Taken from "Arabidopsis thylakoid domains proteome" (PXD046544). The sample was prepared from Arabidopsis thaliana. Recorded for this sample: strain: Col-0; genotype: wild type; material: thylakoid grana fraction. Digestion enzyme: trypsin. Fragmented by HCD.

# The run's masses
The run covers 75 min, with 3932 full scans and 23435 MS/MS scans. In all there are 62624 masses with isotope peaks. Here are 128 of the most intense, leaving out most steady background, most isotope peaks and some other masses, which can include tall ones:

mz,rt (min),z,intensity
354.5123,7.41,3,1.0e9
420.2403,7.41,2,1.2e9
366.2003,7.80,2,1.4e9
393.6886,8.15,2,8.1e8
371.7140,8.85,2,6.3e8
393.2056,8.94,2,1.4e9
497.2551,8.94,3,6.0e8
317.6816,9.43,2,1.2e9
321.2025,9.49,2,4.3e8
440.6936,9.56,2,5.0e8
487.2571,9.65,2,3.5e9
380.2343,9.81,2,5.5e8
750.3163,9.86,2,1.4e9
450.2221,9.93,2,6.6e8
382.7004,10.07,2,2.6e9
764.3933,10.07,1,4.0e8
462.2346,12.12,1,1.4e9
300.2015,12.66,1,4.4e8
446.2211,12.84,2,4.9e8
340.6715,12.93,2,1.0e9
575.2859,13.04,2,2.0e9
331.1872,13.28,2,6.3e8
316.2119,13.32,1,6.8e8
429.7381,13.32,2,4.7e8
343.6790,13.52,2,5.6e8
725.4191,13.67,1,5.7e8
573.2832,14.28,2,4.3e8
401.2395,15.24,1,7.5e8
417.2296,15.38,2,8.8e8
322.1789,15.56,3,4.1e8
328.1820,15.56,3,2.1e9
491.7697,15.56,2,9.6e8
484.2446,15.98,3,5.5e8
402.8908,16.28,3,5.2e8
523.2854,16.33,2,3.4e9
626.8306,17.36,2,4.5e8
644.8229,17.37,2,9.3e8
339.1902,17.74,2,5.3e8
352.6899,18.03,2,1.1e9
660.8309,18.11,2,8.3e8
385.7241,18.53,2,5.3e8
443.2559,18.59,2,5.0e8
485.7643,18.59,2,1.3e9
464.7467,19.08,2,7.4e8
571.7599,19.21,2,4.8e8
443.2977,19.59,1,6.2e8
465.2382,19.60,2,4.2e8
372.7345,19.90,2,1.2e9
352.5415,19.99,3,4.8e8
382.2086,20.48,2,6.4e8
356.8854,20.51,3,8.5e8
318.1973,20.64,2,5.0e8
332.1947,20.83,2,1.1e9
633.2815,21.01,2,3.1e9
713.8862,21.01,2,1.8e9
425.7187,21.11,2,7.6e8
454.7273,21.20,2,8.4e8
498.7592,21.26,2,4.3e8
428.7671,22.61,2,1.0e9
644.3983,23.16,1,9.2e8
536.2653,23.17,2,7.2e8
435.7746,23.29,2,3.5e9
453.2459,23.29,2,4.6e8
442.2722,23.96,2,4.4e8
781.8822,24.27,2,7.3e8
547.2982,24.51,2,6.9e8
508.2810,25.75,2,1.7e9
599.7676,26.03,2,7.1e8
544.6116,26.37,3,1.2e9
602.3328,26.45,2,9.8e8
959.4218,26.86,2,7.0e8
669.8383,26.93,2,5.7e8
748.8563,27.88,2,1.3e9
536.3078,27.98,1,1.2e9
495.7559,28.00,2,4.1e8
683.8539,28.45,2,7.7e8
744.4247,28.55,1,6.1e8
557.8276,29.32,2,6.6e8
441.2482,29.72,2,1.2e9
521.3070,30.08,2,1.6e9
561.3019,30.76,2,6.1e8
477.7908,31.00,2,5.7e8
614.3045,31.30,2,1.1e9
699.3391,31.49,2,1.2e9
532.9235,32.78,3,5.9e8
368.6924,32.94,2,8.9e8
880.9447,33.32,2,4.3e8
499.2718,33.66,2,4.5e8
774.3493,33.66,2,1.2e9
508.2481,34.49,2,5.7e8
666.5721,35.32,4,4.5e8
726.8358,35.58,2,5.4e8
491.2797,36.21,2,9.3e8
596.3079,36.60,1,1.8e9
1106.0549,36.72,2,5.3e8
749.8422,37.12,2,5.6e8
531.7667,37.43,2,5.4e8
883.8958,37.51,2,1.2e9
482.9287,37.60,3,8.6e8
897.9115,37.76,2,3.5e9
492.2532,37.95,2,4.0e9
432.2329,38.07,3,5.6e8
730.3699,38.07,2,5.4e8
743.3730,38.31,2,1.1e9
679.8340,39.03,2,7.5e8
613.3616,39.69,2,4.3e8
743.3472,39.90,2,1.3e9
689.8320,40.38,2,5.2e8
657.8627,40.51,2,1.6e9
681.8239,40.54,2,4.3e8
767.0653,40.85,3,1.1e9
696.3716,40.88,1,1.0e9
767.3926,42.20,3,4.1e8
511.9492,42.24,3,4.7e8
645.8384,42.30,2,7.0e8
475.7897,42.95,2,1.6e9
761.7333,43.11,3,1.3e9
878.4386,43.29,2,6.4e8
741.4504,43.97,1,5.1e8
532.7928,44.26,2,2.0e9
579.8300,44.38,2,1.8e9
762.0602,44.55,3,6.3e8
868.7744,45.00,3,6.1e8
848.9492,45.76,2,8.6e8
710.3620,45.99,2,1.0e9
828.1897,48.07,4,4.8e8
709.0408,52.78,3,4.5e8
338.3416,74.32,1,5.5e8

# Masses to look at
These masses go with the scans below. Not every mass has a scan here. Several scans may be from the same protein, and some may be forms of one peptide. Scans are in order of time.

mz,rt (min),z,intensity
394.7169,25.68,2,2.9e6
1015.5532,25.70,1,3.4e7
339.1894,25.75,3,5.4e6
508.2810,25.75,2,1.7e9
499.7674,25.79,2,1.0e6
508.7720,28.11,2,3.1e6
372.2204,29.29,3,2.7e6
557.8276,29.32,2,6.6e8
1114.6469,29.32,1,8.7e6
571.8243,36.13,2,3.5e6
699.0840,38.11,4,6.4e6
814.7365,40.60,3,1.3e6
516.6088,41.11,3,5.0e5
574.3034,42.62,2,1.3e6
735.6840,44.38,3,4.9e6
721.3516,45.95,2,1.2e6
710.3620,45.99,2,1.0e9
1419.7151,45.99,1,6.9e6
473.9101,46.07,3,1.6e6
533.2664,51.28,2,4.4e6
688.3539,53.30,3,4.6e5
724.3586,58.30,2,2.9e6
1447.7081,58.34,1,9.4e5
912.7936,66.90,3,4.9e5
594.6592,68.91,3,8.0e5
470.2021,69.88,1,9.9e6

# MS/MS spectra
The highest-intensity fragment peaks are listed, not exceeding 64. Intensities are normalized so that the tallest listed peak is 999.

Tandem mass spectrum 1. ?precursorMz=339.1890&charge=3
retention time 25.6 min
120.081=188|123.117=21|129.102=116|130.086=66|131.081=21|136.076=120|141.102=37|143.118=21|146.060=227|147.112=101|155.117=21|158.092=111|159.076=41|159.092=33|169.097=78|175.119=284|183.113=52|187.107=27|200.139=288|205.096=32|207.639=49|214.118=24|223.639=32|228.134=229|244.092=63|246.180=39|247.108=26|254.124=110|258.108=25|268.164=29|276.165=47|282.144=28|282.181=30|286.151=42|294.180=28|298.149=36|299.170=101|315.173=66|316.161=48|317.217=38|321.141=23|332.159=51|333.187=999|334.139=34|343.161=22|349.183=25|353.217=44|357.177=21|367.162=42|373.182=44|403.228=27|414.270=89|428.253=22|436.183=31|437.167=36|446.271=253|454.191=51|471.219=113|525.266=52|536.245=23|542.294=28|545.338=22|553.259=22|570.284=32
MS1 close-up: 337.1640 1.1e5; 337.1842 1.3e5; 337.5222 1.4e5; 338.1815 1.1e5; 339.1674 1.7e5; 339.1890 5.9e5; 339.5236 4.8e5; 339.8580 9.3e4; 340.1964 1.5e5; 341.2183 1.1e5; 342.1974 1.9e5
Call: NLAGDVIGTR
Estimated probability: 99%
Peak assignments:
mz,ion
333.187,y3
200.139,a2
175.119,y1
446.271,y4
228.134,b2
471.219,b5
158.092,y1-NH3
299.170,b3
315.173,y3-H2O
244.092,int(AGD)
454.191,b5-NH3
316.161,y3-NH3
276.165,y2
159.076,int(GT)
223.639,y4++
570.284,b6
542.294,a6
282.144,b3-NH3
343.161,int(AGDV)
545.338,y5
553.259,b6-NH3
357.177,int(LAGD)
131.081,int(GT-CO)

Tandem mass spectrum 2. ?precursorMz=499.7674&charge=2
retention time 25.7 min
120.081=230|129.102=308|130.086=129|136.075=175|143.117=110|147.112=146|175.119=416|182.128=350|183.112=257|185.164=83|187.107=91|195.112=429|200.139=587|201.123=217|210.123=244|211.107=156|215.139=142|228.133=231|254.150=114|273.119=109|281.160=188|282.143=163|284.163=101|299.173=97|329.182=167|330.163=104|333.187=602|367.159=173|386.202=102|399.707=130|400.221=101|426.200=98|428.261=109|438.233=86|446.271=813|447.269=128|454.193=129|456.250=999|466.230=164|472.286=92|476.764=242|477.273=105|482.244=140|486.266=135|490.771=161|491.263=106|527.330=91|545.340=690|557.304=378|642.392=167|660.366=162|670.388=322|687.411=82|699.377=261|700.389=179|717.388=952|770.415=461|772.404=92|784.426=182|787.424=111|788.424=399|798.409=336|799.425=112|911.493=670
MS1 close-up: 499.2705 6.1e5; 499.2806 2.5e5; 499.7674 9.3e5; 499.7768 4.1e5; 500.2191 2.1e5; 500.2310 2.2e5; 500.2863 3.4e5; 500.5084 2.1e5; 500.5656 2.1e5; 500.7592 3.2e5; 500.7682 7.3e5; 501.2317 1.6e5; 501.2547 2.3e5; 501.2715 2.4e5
Compared with scan 1, the neutral mass is about 17.02 Da lighter. The peaks in common include that scan's y1, y3, y4 and y5. Shifted by that mass: that scan's b2 to 211.107, b3 to 282.143, b5 to 454.193.
Call: N(-17.03)LAGDVIGTR
Estimated probability: 75%
Peak assignments:
mz,ion
717.388,y7
446.271,y4
545.340,y5
333.187,y3
770.415,y8-H2O
175.119,y1
788.424,y8
699.377,y7-H2O
183.112,a2
282.143,b3
660.366,y6
211.107,b2
454.193,b5
254.150,a3
428.261,y4-H2O
386.202,y8-NH3++
426.200,a5
527.330,y5-H2O

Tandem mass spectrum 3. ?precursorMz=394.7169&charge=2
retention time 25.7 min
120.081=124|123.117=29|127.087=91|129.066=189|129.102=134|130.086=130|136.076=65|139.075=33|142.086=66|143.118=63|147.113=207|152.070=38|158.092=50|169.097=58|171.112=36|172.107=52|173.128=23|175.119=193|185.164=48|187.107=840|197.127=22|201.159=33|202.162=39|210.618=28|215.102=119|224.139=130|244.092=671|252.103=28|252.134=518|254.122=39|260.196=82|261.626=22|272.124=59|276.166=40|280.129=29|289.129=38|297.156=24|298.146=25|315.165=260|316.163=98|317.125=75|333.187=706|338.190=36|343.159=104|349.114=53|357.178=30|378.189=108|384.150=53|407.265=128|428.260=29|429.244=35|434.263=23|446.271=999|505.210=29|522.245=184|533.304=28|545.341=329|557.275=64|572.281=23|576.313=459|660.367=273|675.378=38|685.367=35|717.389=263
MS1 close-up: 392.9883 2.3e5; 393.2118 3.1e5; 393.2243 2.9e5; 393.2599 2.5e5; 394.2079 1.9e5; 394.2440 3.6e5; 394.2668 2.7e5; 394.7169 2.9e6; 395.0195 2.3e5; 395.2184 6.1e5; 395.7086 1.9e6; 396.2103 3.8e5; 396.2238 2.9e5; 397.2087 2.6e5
Against scan 1, this peptide measures about 227.13 Da lighter. Recurring here: that scan's y1, y2, y3, y4 and y5. Moved by the same mass: scan 1's b5 to 244.092 (b3 here), b6 to 343.159 (b4 here).
Call: AGDVIGTR
Estimated probability: 99%
Peak assignments:
mz,ion
446.271,y4
187.107,int(DV-CO)
333.187,y3
244.092,b3
545.341,y5
660.367,y6
717.389,y7
315.165,a4
175.119,y1
129.066,b2
215.102,int(DV)
343.159,b4
316.163,y3-NH3
143.118,int(IG-CO)
272.124,int(GDV)
158.092,y1-NH3
276.166,y2
171.112,int(IG)
429.244,y4-NH3
428.260,y4-H2O

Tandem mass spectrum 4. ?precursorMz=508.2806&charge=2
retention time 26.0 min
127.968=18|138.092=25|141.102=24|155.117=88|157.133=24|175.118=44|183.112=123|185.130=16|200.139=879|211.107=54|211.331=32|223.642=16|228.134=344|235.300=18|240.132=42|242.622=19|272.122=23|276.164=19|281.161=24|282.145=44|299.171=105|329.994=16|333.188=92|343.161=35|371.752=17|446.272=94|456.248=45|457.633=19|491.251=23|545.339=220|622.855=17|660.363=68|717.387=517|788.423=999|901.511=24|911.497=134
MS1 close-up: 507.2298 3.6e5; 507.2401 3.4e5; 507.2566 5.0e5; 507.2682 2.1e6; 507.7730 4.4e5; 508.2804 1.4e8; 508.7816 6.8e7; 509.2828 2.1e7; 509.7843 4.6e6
Same neutral mass as scan 1, at another charge and at about the same time. The peaks in common include scan 1's b2, b3, y1, y2, y3, y4 and y5.
Call: NLAGDVIGTR
Estimated probability: 99%
Peak assignments:
mz,ion
788.423,y8
200.139,a2
717.387,y7
228.134,b2
545.339,y5
299.171,b3
446.272,y4
333.188,y3
660.363,y6
211.107,b2-NH3
282.145,b3-NH3
175.118,y1
343.161,int(AGDV)
157.133,int(LA-CO)
901.511,y9
281.161,b3-H2O
272.122,int(GDV)
276.164,y2
185.130,int(LA)

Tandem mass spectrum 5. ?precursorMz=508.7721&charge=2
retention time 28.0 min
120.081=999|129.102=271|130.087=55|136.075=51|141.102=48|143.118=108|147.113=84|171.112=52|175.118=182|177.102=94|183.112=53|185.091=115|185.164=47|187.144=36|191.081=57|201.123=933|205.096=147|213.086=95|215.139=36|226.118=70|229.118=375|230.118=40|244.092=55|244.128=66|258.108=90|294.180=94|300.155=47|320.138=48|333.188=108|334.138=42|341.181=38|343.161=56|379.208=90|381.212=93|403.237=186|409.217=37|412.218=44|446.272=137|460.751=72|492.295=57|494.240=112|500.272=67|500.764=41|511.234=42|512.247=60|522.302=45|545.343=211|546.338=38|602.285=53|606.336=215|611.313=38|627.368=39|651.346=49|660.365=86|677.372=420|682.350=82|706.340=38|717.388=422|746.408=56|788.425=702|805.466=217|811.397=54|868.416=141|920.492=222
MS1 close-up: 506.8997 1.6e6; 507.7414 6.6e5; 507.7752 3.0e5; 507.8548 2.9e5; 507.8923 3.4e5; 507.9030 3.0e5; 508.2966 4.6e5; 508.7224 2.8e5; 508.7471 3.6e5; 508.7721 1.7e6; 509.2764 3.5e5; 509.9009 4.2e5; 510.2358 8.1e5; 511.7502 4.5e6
Against scan 4, the neutral mass is about 0.98 Da heavier. The peaks in common include scan 4's y1, y3, y4, y5, y6, y7 and y8. Moved by the same mass: that scan's b2 to 229.118, b3 to 300.155.
Call: N(+0.98)LAGDVIGTR
Estimated probability: 98%
Peak assignments:
mz,ion
201.123,a2
788.425,y8
717.388,y7
229.118,b2
545.343,y5
175.118,y1
446.272,y4
333.188,y3
660.365,y6
343.161,int(AGDV)
244.092,int(AGD)
300.155,b3
230.118,b2 iso1

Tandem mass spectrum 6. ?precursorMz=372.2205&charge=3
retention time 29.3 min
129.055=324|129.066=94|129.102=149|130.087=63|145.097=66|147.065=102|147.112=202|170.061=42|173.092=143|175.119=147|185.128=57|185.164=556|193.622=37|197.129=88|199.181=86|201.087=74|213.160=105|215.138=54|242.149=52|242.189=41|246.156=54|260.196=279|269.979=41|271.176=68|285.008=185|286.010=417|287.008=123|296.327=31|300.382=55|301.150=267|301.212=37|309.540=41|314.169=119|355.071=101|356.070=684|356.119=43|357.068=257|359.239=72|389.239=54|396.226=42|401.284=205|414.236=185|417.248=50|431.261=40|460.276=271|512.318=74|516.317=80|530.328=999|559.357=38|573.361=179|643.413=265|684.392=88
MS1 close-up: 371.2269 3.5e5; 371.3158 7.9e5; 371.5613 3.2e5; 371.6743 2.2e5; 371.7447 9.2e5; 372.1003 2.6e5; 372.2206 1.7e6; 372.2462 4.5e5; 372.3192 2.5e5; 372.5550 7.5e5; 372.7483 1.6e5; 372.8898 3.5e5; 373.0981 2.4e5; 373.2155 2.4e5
Call: TAQLQLAEIK
Estimated probability: 99%
Peak assignments:
mz,ion
260.196,y2
460.276,y4
301.150,b3
147.112,y1
414.236,b4
573.361,y5
129.102,y1-H2O
173.092,b2
314.169,int(LAE)
684.392,y6-NH3
145.097,a2
130.087,y1-NH3
389.239,y3
396.226,b4-H2O

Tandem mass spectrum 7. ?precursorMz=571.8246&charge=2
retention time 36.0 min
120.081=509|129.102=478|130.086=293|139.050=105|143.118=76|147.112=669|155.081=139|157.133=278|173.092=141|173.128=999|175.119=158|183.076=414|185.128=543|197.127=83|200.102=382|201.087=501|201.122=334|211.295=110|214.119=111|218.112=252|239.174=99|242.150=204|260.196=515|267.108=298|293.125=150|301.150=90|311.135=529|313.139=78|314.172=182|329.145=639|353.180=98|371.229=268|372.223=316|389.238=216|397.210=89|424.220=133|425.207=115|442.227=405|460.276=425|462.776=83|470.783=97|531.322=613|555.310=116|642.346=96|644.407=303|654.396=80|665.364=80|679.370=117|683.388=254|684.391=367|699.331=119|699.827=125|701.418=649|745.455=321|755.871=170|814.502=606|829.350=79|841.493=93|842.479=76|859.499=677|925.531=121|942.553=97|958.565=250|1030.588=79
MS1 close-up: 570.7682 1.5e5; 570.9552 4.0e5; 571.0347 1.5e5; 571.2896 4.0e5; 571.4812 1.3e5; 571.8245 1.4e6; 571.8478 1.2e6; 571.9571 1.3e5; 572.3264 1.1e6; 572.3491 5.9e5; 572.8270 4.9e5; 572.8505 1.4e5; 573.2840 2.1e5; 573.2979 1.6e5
Relative to scan 6, the neutral mass is about 27.99 Da heavier. Shared peaks include that scan's y1, y2, y3 and y4. Moved by the same mass: scan 6's b2 to 201.087, b3 to 329.145, b4 to 442.227.
Call: (+27.99)-TAQLQLAEIK
Estimated probability: 80%
Other candidates: T(+27.99)AQLQLAEIK (confidence 10%)
Peak assignments, taking the likeliest candidate:
mz,ion
147.112,y1
701.418,y6
329.145,b3
814.502,y7
185.128,int(LA)
311.135,b3-H2O
260.196,y2
201.087,b2
129.102,y1-H2O
460.276,y4
183.076,b2-H2O
442.227,b4
200.102,int(AQ)
684.391,y6-NH3
130.086,y1-NH3
157.133,int(LA-CO)
371.229,y3-H2O
389.238,y3
242.150,int(QL)
314.172,int(LAE)
173.092,a2
424.220,b4-H2O
925.531,y8-NH3
425.207,b4-NH3
942.553,y8
301.150,a3
462.776,y8-H2O++
665.364,b6-H2O

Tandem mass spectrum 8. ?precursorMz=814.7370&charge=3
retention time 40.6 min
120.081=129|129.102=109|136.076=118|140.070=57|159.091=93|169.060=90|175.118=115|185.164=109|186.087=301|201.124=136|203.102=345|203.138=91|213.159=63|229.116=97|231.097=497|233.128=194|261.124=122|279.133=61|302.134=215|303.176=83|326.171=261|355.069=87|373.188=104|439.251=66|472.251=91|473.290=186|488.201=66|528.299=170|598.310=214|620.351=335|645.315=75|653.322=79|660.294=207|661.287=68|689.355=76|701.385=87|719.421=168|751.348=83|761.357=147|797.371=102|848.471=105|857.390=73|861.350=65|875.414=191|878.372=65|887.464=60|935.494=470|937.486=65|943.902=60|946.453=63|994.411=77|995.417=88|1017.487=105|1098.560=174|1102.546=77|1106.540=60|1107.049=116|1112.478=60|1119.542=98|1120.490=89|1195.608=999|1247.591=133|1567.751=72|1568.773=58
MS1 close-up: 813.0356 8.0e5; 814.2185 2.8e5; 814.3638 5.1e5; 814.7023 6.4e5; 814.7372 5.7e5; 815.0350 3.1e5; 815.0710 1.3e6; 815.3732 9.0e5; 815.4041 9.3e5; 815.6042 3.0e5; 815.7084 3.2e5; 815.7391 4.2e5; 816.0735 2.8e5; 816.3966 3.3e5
Call: TEAADAKSTPFQPYSEVFGIQR
Estimated probability: 99%
Peak assignments:
mz,ion
1195.608,y10
231.097,b2
935.494,y8
203.102,a2
620.351,y5
302.134,b3
598.310,y10++
233.128,int(PY-CO)
875.414,b9
473.290,y4
1098.560,y9
719.421,y6
1247.591,b12
120.081,Imm-F
261.124,int(PY)
136.076,Imm-Y
1107.049,y20++ iso1
175.118,y1
848.471,y7
373.188,int(PFQ)
1119.542,b11
303.176,y2
653.322,y11-H2O++
857.390,b9-H2O
488.201,b5
1106.540,y20++

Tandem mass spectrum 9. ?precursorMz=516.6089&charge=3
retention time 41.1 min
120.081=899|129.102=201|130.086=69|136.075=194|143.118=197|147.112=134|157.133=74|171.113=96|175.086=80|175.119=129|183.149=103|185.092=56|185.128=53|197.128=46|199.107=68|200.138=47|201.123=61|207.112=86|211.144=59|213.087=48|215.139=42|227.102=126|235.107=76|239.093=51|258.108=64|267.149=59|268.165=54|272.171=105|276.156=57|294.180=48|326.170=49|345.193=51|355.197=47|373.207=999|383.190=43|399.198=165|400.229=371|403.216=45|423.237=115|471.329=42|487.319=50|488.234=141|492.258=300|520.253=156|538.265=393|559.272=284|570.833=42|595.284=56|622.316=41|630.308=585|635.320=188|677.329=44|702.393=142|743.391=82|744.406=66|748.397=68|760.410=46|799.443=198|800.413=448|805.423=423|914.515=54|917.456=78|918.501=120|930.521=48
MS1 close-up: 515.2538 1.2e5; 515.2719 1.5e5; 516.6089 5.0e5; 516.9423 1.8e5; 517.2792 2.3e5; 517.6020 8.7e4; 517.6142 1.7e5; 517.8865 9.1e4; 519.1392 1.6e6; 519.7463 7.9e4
Call: KFFDPLGLAADPEK
Estimated probability: 99%
Peak assignments:
mz,ion
373.207,y3
120.081,Imm-F
630.308,y6
800.413,y8
805.423,b7
538.265,b4
559.272,y5
129.102,y1-H2O
143.118,int(LG-CO)
635.320,b5
520.253,b4-H2O
488.234,y4
147.112,y1
227.102,int(PE)
918.501,b8
423.237,b3
183.149,int(PL-CO)
171.113,int(LG)
743.391,y7
157.133,int(LA-CO)
130.086,y1-NH3
748.397,b6
199.107,int(PE-CO)
258.108,int(AAD)
211.144,int(PL)
276.156,y2
185.092,int(DP-CO)
268.165,int(PLG)
185.128,int(LA)
326.170,int(DPL)
213.087,int(DP)
355.197,y3-H2O
403.216,b7++
383.190,int(DPLG)

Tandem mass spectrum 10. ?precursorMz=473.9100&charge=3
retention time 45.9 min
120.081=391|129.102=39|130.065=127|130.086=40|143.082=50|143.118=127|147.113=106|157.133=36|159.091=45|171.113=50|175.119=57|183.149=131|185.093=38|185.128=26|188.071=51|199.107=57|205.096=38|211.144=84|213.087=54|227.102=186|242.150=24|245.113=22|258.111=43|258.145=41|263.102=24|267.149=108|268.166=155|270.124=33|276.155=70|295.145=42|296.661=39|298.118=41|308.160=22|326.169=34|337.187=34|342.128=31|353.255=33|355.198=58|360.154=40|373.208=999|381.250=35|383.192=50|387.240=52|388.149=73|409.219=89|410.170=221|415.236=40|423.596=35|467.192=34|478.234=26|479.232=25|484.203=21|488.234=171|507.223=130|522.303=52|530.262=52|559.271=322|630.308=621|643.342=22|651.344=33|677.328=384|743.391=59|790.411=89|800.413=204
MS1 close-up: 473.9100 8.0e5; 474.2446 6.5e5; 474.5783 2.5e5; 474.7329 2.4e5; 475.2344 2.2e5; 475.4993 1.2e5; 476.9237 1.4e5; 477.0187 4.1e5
Against scan 9, the neutral mass is about 128.10 Da lighter. Shared peaks include that scan's y1, y2, y3, y4, y5, y6, y7 and y8. Moved by the same mass: scan 9's b3 to 295.145 (b2 here), b4 to 410.170 (b3 here), b5 to 507.223 (b4 here), b7 to 677.328 (b6 here), b8 to 790.411 (b7 here).
Call: FFDPLGLAADPEK
Estimated probability: 99%
Peak assignments:
mz,ion
373.208,y3
630.308,y6
120.081,Imm-F
677.328,b6
559.271,y5
410.170,b3
800.413,y8
227.102,int(PE)
488.234,y4
268.166,int(PLG)
183.149,int(PL-CO)
507.223,b4
143.118,int(LG-CO)
267.149,a2
147.113,y1
790.411,b7
211.144,int(PL)
276.155,y2
743.391,y7
355.198,y3-H2O
199.107,int(PE-CO)
213.087,int(DP)
143.082,int(AA)
171.113,int(LG)
383.192,int(DPLG)
295.145,b2
258.145,y2-H2O
360.154,int(FDP)
130.086,y1-NH3
129.102,y1-H2O
185.093,int(DP-CO)
157.133,int(LA-CO)
381.250,int(PLGL)
326.169,int(DPL)
342.128,int(DPE)
185.128,int(LA)
479.232,a4
242.150,int(GLA)
263.102,int(FD)

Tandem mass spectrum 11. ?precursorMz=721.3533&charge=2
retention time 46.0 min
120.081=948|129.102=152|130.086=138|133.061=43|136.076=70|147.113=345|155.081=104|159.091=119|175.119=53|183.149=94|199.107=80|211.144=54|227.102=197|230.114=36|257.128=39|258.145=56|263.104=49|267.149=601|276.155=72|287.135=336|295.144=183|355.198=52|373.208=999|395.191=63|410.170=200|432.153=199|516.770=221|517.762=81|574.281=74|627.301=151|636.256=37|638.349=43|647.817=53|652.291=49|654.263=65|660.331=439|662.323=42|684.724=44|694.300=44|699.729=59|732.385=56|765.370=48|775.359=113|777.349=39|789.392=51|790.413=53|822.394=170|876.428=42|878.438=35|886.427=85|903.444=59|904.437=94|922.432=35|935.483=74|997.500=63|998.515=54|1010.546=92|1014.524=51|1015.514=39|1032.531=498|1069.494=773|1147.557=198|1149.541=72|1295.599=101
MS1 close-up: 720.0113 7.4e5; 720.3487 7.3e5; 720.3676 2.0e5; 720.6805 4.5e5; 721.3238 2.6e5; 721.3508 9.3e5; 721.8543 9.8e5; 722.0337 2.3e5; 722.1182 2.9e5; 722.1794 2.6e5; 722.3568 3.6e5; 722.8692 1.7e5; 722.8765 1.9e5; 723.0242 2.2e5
Relative to scan 10, this peptide measures about 21.98 Da heavier. Recurring here: that scan's b2, b3, b7, y1, y2 and y3. Shifted by that mass: scan 10's y6 to 652.291, y7 to 765.370, y8 to 822.394.
Call: FFDPLGLAADPEK + a sodium ion in place of a proton (+21.982 Da) (site open)
Estimated probability: 90%
Peak assignments:
mz,ion
373.208,y3
120.081,Imm-F
1069.494,b10
267.149,a2
1032.531,y10
147.113,y1
516.770,y10++
410.170,b3
1147.557,y11
227.102,int(PE)
295.144,b2
822.394,y8
129.102,y1-H2O
130.086,y1-NH3
1295.599,b12
183.149,int(PL-CO)
199.107,int(PE-CO)
574.281,y11++
935.483,y9
276.155,y2
258.145,y2-H2O
211.144,int(PL)
790.413,b7
647.817,y12++
355.198,y3-H2O
1014.524,y10-H2O
263.104,int(FD)
652.291,y6
765.370,y7
1015.514,y10-NH3

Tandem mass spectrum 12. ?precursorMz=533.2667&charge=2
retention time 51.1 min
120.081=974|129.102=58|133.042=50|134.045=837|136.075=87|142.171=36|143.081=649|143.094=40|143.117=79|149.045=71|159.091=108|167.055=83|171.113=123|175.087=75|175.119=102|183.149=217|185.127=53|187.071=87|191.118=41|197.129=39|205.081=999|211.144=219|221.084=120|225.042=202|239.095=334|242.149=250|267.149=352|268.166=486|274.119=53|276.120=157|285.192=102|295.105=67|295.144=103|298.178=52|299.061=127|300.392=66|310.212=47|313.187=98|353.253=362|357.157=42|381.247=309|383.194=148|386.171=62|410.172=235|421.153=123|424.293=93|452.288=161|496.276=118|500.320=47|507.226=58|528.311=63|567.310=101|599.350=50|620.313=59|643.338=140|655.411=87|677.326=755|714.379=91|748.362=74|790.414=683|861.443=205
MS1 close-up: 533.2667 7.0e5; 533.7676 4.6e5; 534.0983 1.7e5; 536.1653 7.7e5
Compared with scan 10, the neutral mass is about 354.19 Da lighter. The peaks in common include that scan's b2, b3, b4, b6 and b7. Moved by the same mass: that scan's y4 to 134.045 (y1 here), y5 to 205.081 (y2 here), y6 to 276.120 (y3 here).
Call: FFDPLGLAAD
Estimated probability: 99%
Peak assignments:
mz,ion
205.081,y2
120.081,Imm-F
134.045,y1
677.326,b6
790.414,b7
143.081,int(AA)
268.166,int(PLG)
267.149,a2
381.247,int(PLGL)
242.149,int(GLA)
410.172,b3
211.144,int(PL)
183.149,int(PL-CO)
861.443,b8
452.288,int(PLGLA)
276.120,y3
383.194,int(DPLG)
171.113,int(LG)
295.144,b2
313.187,int(GLAA)
187.071,y2-H2O
143.117,int(LG-CO)
620.313,b5
507.226,b4
185.127,int(LA)

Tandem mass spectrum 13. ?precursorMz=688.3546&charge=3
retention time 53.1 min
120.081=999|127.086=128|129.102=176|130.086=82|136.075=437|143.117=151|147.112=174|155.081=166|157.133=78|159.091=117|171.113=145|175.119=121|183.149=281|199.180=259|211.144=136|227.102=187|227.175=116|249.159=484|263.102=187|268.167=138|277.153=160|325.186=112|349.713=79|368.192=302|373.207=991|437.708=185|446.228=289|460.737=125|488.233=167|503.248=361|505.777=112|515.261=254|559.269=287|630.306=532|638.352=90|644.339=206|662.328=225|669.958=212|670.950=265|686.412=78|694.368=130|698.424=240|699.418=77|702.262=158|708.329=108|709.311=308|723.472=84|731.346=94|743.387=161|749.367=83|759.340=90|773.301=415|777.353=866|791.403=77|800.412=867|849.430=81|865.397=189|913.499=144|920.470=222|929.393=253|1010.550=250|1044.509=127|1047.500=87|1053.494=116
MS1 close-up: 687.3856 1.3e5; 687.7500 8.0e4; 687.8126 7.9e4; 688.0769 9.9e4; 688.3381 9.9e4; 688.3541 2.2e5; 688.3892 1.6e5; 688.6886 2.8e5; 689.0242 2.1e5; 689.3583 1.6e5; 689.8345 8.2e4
Compared with scan 9, the neutral mass is about 515.24 Da heavier. The peaks in common include scan 9's y1, y3, y4, y5, y6, y7 and y8. Shifted by that mass: scan 9's b4 to 1053.494 (b9 here).
Call: LYPGGK(+27.99)FFDPLGLAADPEK
Estimated probability: 85%
Peak assignments:
mz,ion
120.081,Imm-F
373.207,y3
800.412,y8
630.306,y6
249.159,a2
136.075,Imm-Y
368.192,int(PGGK(+27.99))
559.269,y5
183.149,int(PL-CO)
515.261,int(PGGK(+27.99)F)
1010.550,y10
662.328,int(PGGK(+27.99)FF)
920.470,b8-H2O
644.339,b6
263.102,int(FD)
227.102,int(PE)
129.102,y1-H2O
147.112,y1
488.233,y4
155.081,int(PG)
743.387,y7
277.153,b2
143.117,int(LG-CO)
171.113,int(LG)
913.499,y9
211.144,int(PL)
127.086,int(PG-CO)
460.737,b8-H2O++
1053.494,b9
505.777,y10++
130.086,y1-NH3
791.403,b7

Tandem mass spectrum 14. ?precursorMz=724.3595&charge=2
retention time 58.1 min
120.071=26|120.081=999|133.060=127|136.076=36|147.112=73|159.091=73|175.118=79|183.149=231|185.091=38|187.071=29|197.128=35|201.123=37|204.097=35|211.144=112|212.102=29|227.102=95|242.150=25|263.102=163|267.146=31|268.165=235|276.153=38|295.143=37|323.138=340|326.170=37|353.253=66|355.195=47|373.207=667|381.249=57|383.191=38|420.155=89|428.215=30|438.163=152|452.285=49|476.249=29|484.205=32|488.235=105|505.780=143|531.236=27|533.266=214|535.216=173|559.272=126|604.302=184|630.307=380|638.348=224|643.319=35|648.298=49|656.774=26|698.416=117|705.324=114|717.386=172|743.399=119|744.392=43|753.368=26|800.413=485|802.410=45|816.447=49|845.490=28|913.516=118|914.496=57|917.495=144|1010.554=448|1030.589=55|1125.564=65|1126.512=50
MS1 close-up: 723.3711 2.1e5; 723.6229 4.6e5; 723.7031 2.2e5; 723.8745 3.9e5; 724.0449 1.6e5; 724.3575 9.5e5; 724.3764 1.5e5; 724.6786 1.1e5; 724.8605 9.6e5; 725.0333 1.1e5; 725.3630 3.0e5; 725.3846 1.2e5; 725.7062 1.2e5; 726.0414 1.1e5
Compared with scan 10, this peptide measures about 28.00 Da heavier. Recurring here: scan 10's y1, y2, y3, y4, y5, y6, y7 and y8. Moved by the same mass: that scan's b2 to 323.138, b3 to 438.163, b4 to 535.216, b6 to 705.324.
Call: (+27.99)-FFDPLGLAADPEK
Estimated probability: 90%
Peak assignments:
mz,ion
120.081,Imm-F
373.207,y3
800.413,y8
1010.554,y10
630.307,y6
323.138,b2
268.165,int(PLG)
183.149,int(PL-CO)
535.216,b4
263.102,int(FD)
438.163,b3
505.780,y10++
559.272,y5
743.399,y7
913.516,y9
705.324,b6
211.144,int(PL)
488.235,y4
227.102,int(PE)
420.155,b3-H2O
147.112,y1
1125.564,y11
381.249,int(PLGL)
452.285,int(PLGLA)
648.298,b5
355.195,y3-H2O
276.153,y2
383.191,int(DPLG)
295.143,a2
326.170,int(DPL)
187.071,int(AD)
242.150,int(GLA)

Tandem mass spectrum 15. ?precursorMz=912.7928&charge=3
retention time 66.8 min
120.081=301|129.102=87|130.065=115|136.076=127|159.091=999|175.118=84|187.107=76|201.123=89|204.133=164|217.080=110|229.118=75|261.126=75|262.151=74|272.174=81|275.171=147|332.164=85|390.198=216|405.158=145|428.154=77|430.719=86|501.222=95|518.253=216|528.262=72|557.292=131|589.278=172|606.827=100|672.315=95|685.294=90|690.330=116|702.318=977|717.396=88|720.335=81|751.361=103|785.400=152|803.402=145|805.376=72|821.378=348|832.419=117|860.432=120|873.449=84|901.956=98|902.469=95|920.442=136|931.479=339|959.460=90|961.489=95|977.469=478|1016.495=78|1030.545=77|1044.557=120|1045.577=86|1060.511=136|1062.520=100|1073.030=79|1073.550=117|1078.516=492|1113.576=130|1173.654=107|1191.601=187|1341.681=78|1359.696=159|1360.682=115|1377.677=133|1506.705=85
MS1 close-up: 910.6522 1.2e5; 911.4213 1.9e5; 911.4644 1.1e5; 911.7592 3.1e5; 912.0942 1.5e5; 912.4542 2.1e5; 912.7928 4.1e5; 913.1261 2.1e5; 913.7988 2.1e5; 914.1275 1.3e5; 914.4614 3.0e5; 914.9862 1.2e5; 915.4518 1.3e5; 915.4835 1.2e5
Call: WAM(+15.99)LATLGALSVEWLTGVTW(+15.99)QDAGK
Estimated probability: 55%
Other candidates: W(+15.99)AMLATLGALSVEWLTGVTW(+15.99)QDAGK (confidence 15%)
Peak assignments, taking the likeliest candidate:
mz,ion
159.091,Imm-W
702.318,y6-H2O
1078.516,y10
977.469,y9
821.378,y7
931.479,b9
390.198,y4
1191.601,y11
589.278,b5
204.133,y2
1359.696,b13
785.400,b7-H2O
275.171,y3
803.402,b7
405.158,b3
920.442,y8
1060.511,y10-H2O
1377.677,y12
1113.576,b11-H2O
860.432,b8
1044.557,b10
690.330,b6
501.222,y5-NH3
672.315,b6-H2O
959.460,y9-H2O
201.123,int(LS)
129.102,y1-H2O
332.164,int(AM(+15.99)L)
1506.705,y13
720.335,y6
1341.681,b13-H2O
187.107,y2-NH3
261.126,int(M(+15.99)L)
229.118,int(VE)

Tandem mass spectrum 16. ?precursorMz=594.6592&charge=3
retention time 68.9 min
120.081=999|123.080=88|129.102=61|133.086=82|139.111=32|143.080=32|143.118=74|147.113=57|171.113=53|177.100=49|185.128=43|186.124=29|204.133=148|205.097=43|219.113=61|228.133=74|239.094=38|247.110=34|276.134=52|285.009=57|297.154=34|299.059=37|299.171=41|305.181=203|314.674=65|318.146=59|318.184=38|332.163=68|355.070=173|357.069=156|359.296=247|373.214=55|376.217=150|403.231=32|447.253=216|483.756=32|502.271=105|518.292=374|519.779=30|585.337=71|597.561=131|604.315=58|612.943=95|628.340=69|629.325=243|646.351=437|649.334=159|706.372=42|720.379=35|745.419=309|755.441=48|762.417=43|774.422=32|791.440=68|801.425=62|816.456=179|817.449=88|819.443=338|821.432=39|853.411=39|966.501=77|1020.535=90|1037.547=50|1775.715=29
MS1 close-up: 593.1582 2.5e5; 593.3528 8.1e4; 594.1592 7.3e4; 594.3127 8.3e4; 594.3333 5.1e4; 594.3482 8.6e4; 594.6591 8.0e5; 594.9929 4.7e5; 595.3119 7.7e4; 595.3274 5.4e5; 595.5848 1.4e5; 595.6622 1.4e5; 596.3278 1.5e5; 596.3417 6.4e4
Call: LAM(+15.99)VAFLGFAVQAAATGK
Estimated probability: 99%
Peak assignments:
mz,ion
120.081,Imm-F
646.351,y7
518.292,y6
819.443,b8
745.419,y8
629.325,y7-NH3
447.253,y5
305.181,y3
816.456,y9
649.334,b6
376.217,y4
204.133,y2
502.271,b5
1020.535,y11
966.501,b9
228.133,int(VQ)
143.118,int(VA-CO)
585.337,b6-CH4SO
628.340,y7-H2O
332.163,b3
314.674,y7-H2O++
801.425,b8-H2O
219.113,int(AF)
129.102,y1-H2O
318.146,int(AM(+15.99)V)
147.113,y1
373.214,y8++
171.113,int(VA)
276.134,int(GFA)
1037.547,b10
177.100,int(GF-CO)
755.441,b8-CH4SO
185.128,b2
205.097,int(GF)
762.417,b7
299.171,int(AVQ)
247.110,int(M(+15.99)V)
143.080,int(AA)
186.124,y2-H2O

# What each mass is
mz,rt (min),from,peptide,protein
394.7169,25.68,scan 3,AGDVIGTR,LHCB4.1
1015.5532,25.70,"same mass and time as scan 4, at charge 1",NLAGDVIGTR,LHCB4.1
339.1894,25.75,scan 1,NLAGDVIGTR,LHCB4.1
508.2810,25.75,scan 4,NLAGDVIGTR,LHCB4.1
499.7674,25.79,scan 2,N(-17.03)LAGDVIGTR (uncertain),"LHCB4.1, if the peptide is right"
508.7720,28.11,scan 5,N(+0.98)LAGDVIGTR,LHCB4.1
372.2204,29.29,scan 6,TAQLQLAEIK,LHCB4.1
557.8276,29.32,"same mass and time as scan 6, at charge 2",TAQLQLAEIK,LHCB4.1
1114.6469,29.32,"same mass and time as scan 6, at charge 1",TAQLQLAEIK,LHCB4.1
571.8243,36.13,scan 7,(+27.99)-TAQLQLAEIK (site uncertain),LHCB4.1
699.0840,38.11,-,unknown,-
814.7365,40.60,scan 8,TEAADAKSTPFQPYSEVFGIQR,LHCB4.1
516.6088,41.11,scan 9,KFFDPLGLAADPEK,LHCB4.1
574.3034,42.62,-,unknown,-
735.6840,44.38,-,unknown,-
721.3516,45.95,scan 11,"FFDPLGLAADPEK, carrying a sodium ion in place of a proton (+21.982 Da) at an undetermined site",LHCB4.1
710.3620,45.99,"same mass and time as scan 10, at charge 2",FFDPLGLAADPEK,LHCB4.1
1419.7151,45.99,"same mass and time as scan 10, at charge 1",FFDPLGLAADPEK,LHCB4.1
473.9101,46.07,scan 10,FFDPLGLAADPEK,LHCB4.1
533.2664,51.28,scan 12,FFDPLGLAAD,LHCB4.1
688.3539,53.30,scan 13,LYPGGK(+27.99)FFDPLGLAADPEK,LHCB4.1
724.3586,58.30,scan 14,(+27.99)-FFDPLGLAADPEK,LHCB4.1
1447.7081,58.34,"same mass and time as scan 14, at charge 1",(+27.99)-FFDPLGLAADPEK,LHCB4.1
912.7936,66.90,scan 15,WAM(+15.99)LATLGALSVEWLTGVTW(+15.99)QDAGK (uncertain),"LHCB4.1, if the peptide is right"
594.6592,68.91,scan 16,LAM(+15.99)VAFLGFAVQAAATGK,LHCB4.1
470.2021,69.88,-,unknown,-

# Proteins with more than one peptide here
- Scans 1, 3, 4, 5, 6, 7, 8, 9, 10, 11, 12, 13, 14 and 16: 9 peptides of Chlorophyll a-b binding protein CP29.1, chloroplastic (LHCB4.1, Q07473). These scans cover residues 104-135, 216-244 and 248-265 of its 290 residues. Scans 2 and 15 may belong here too.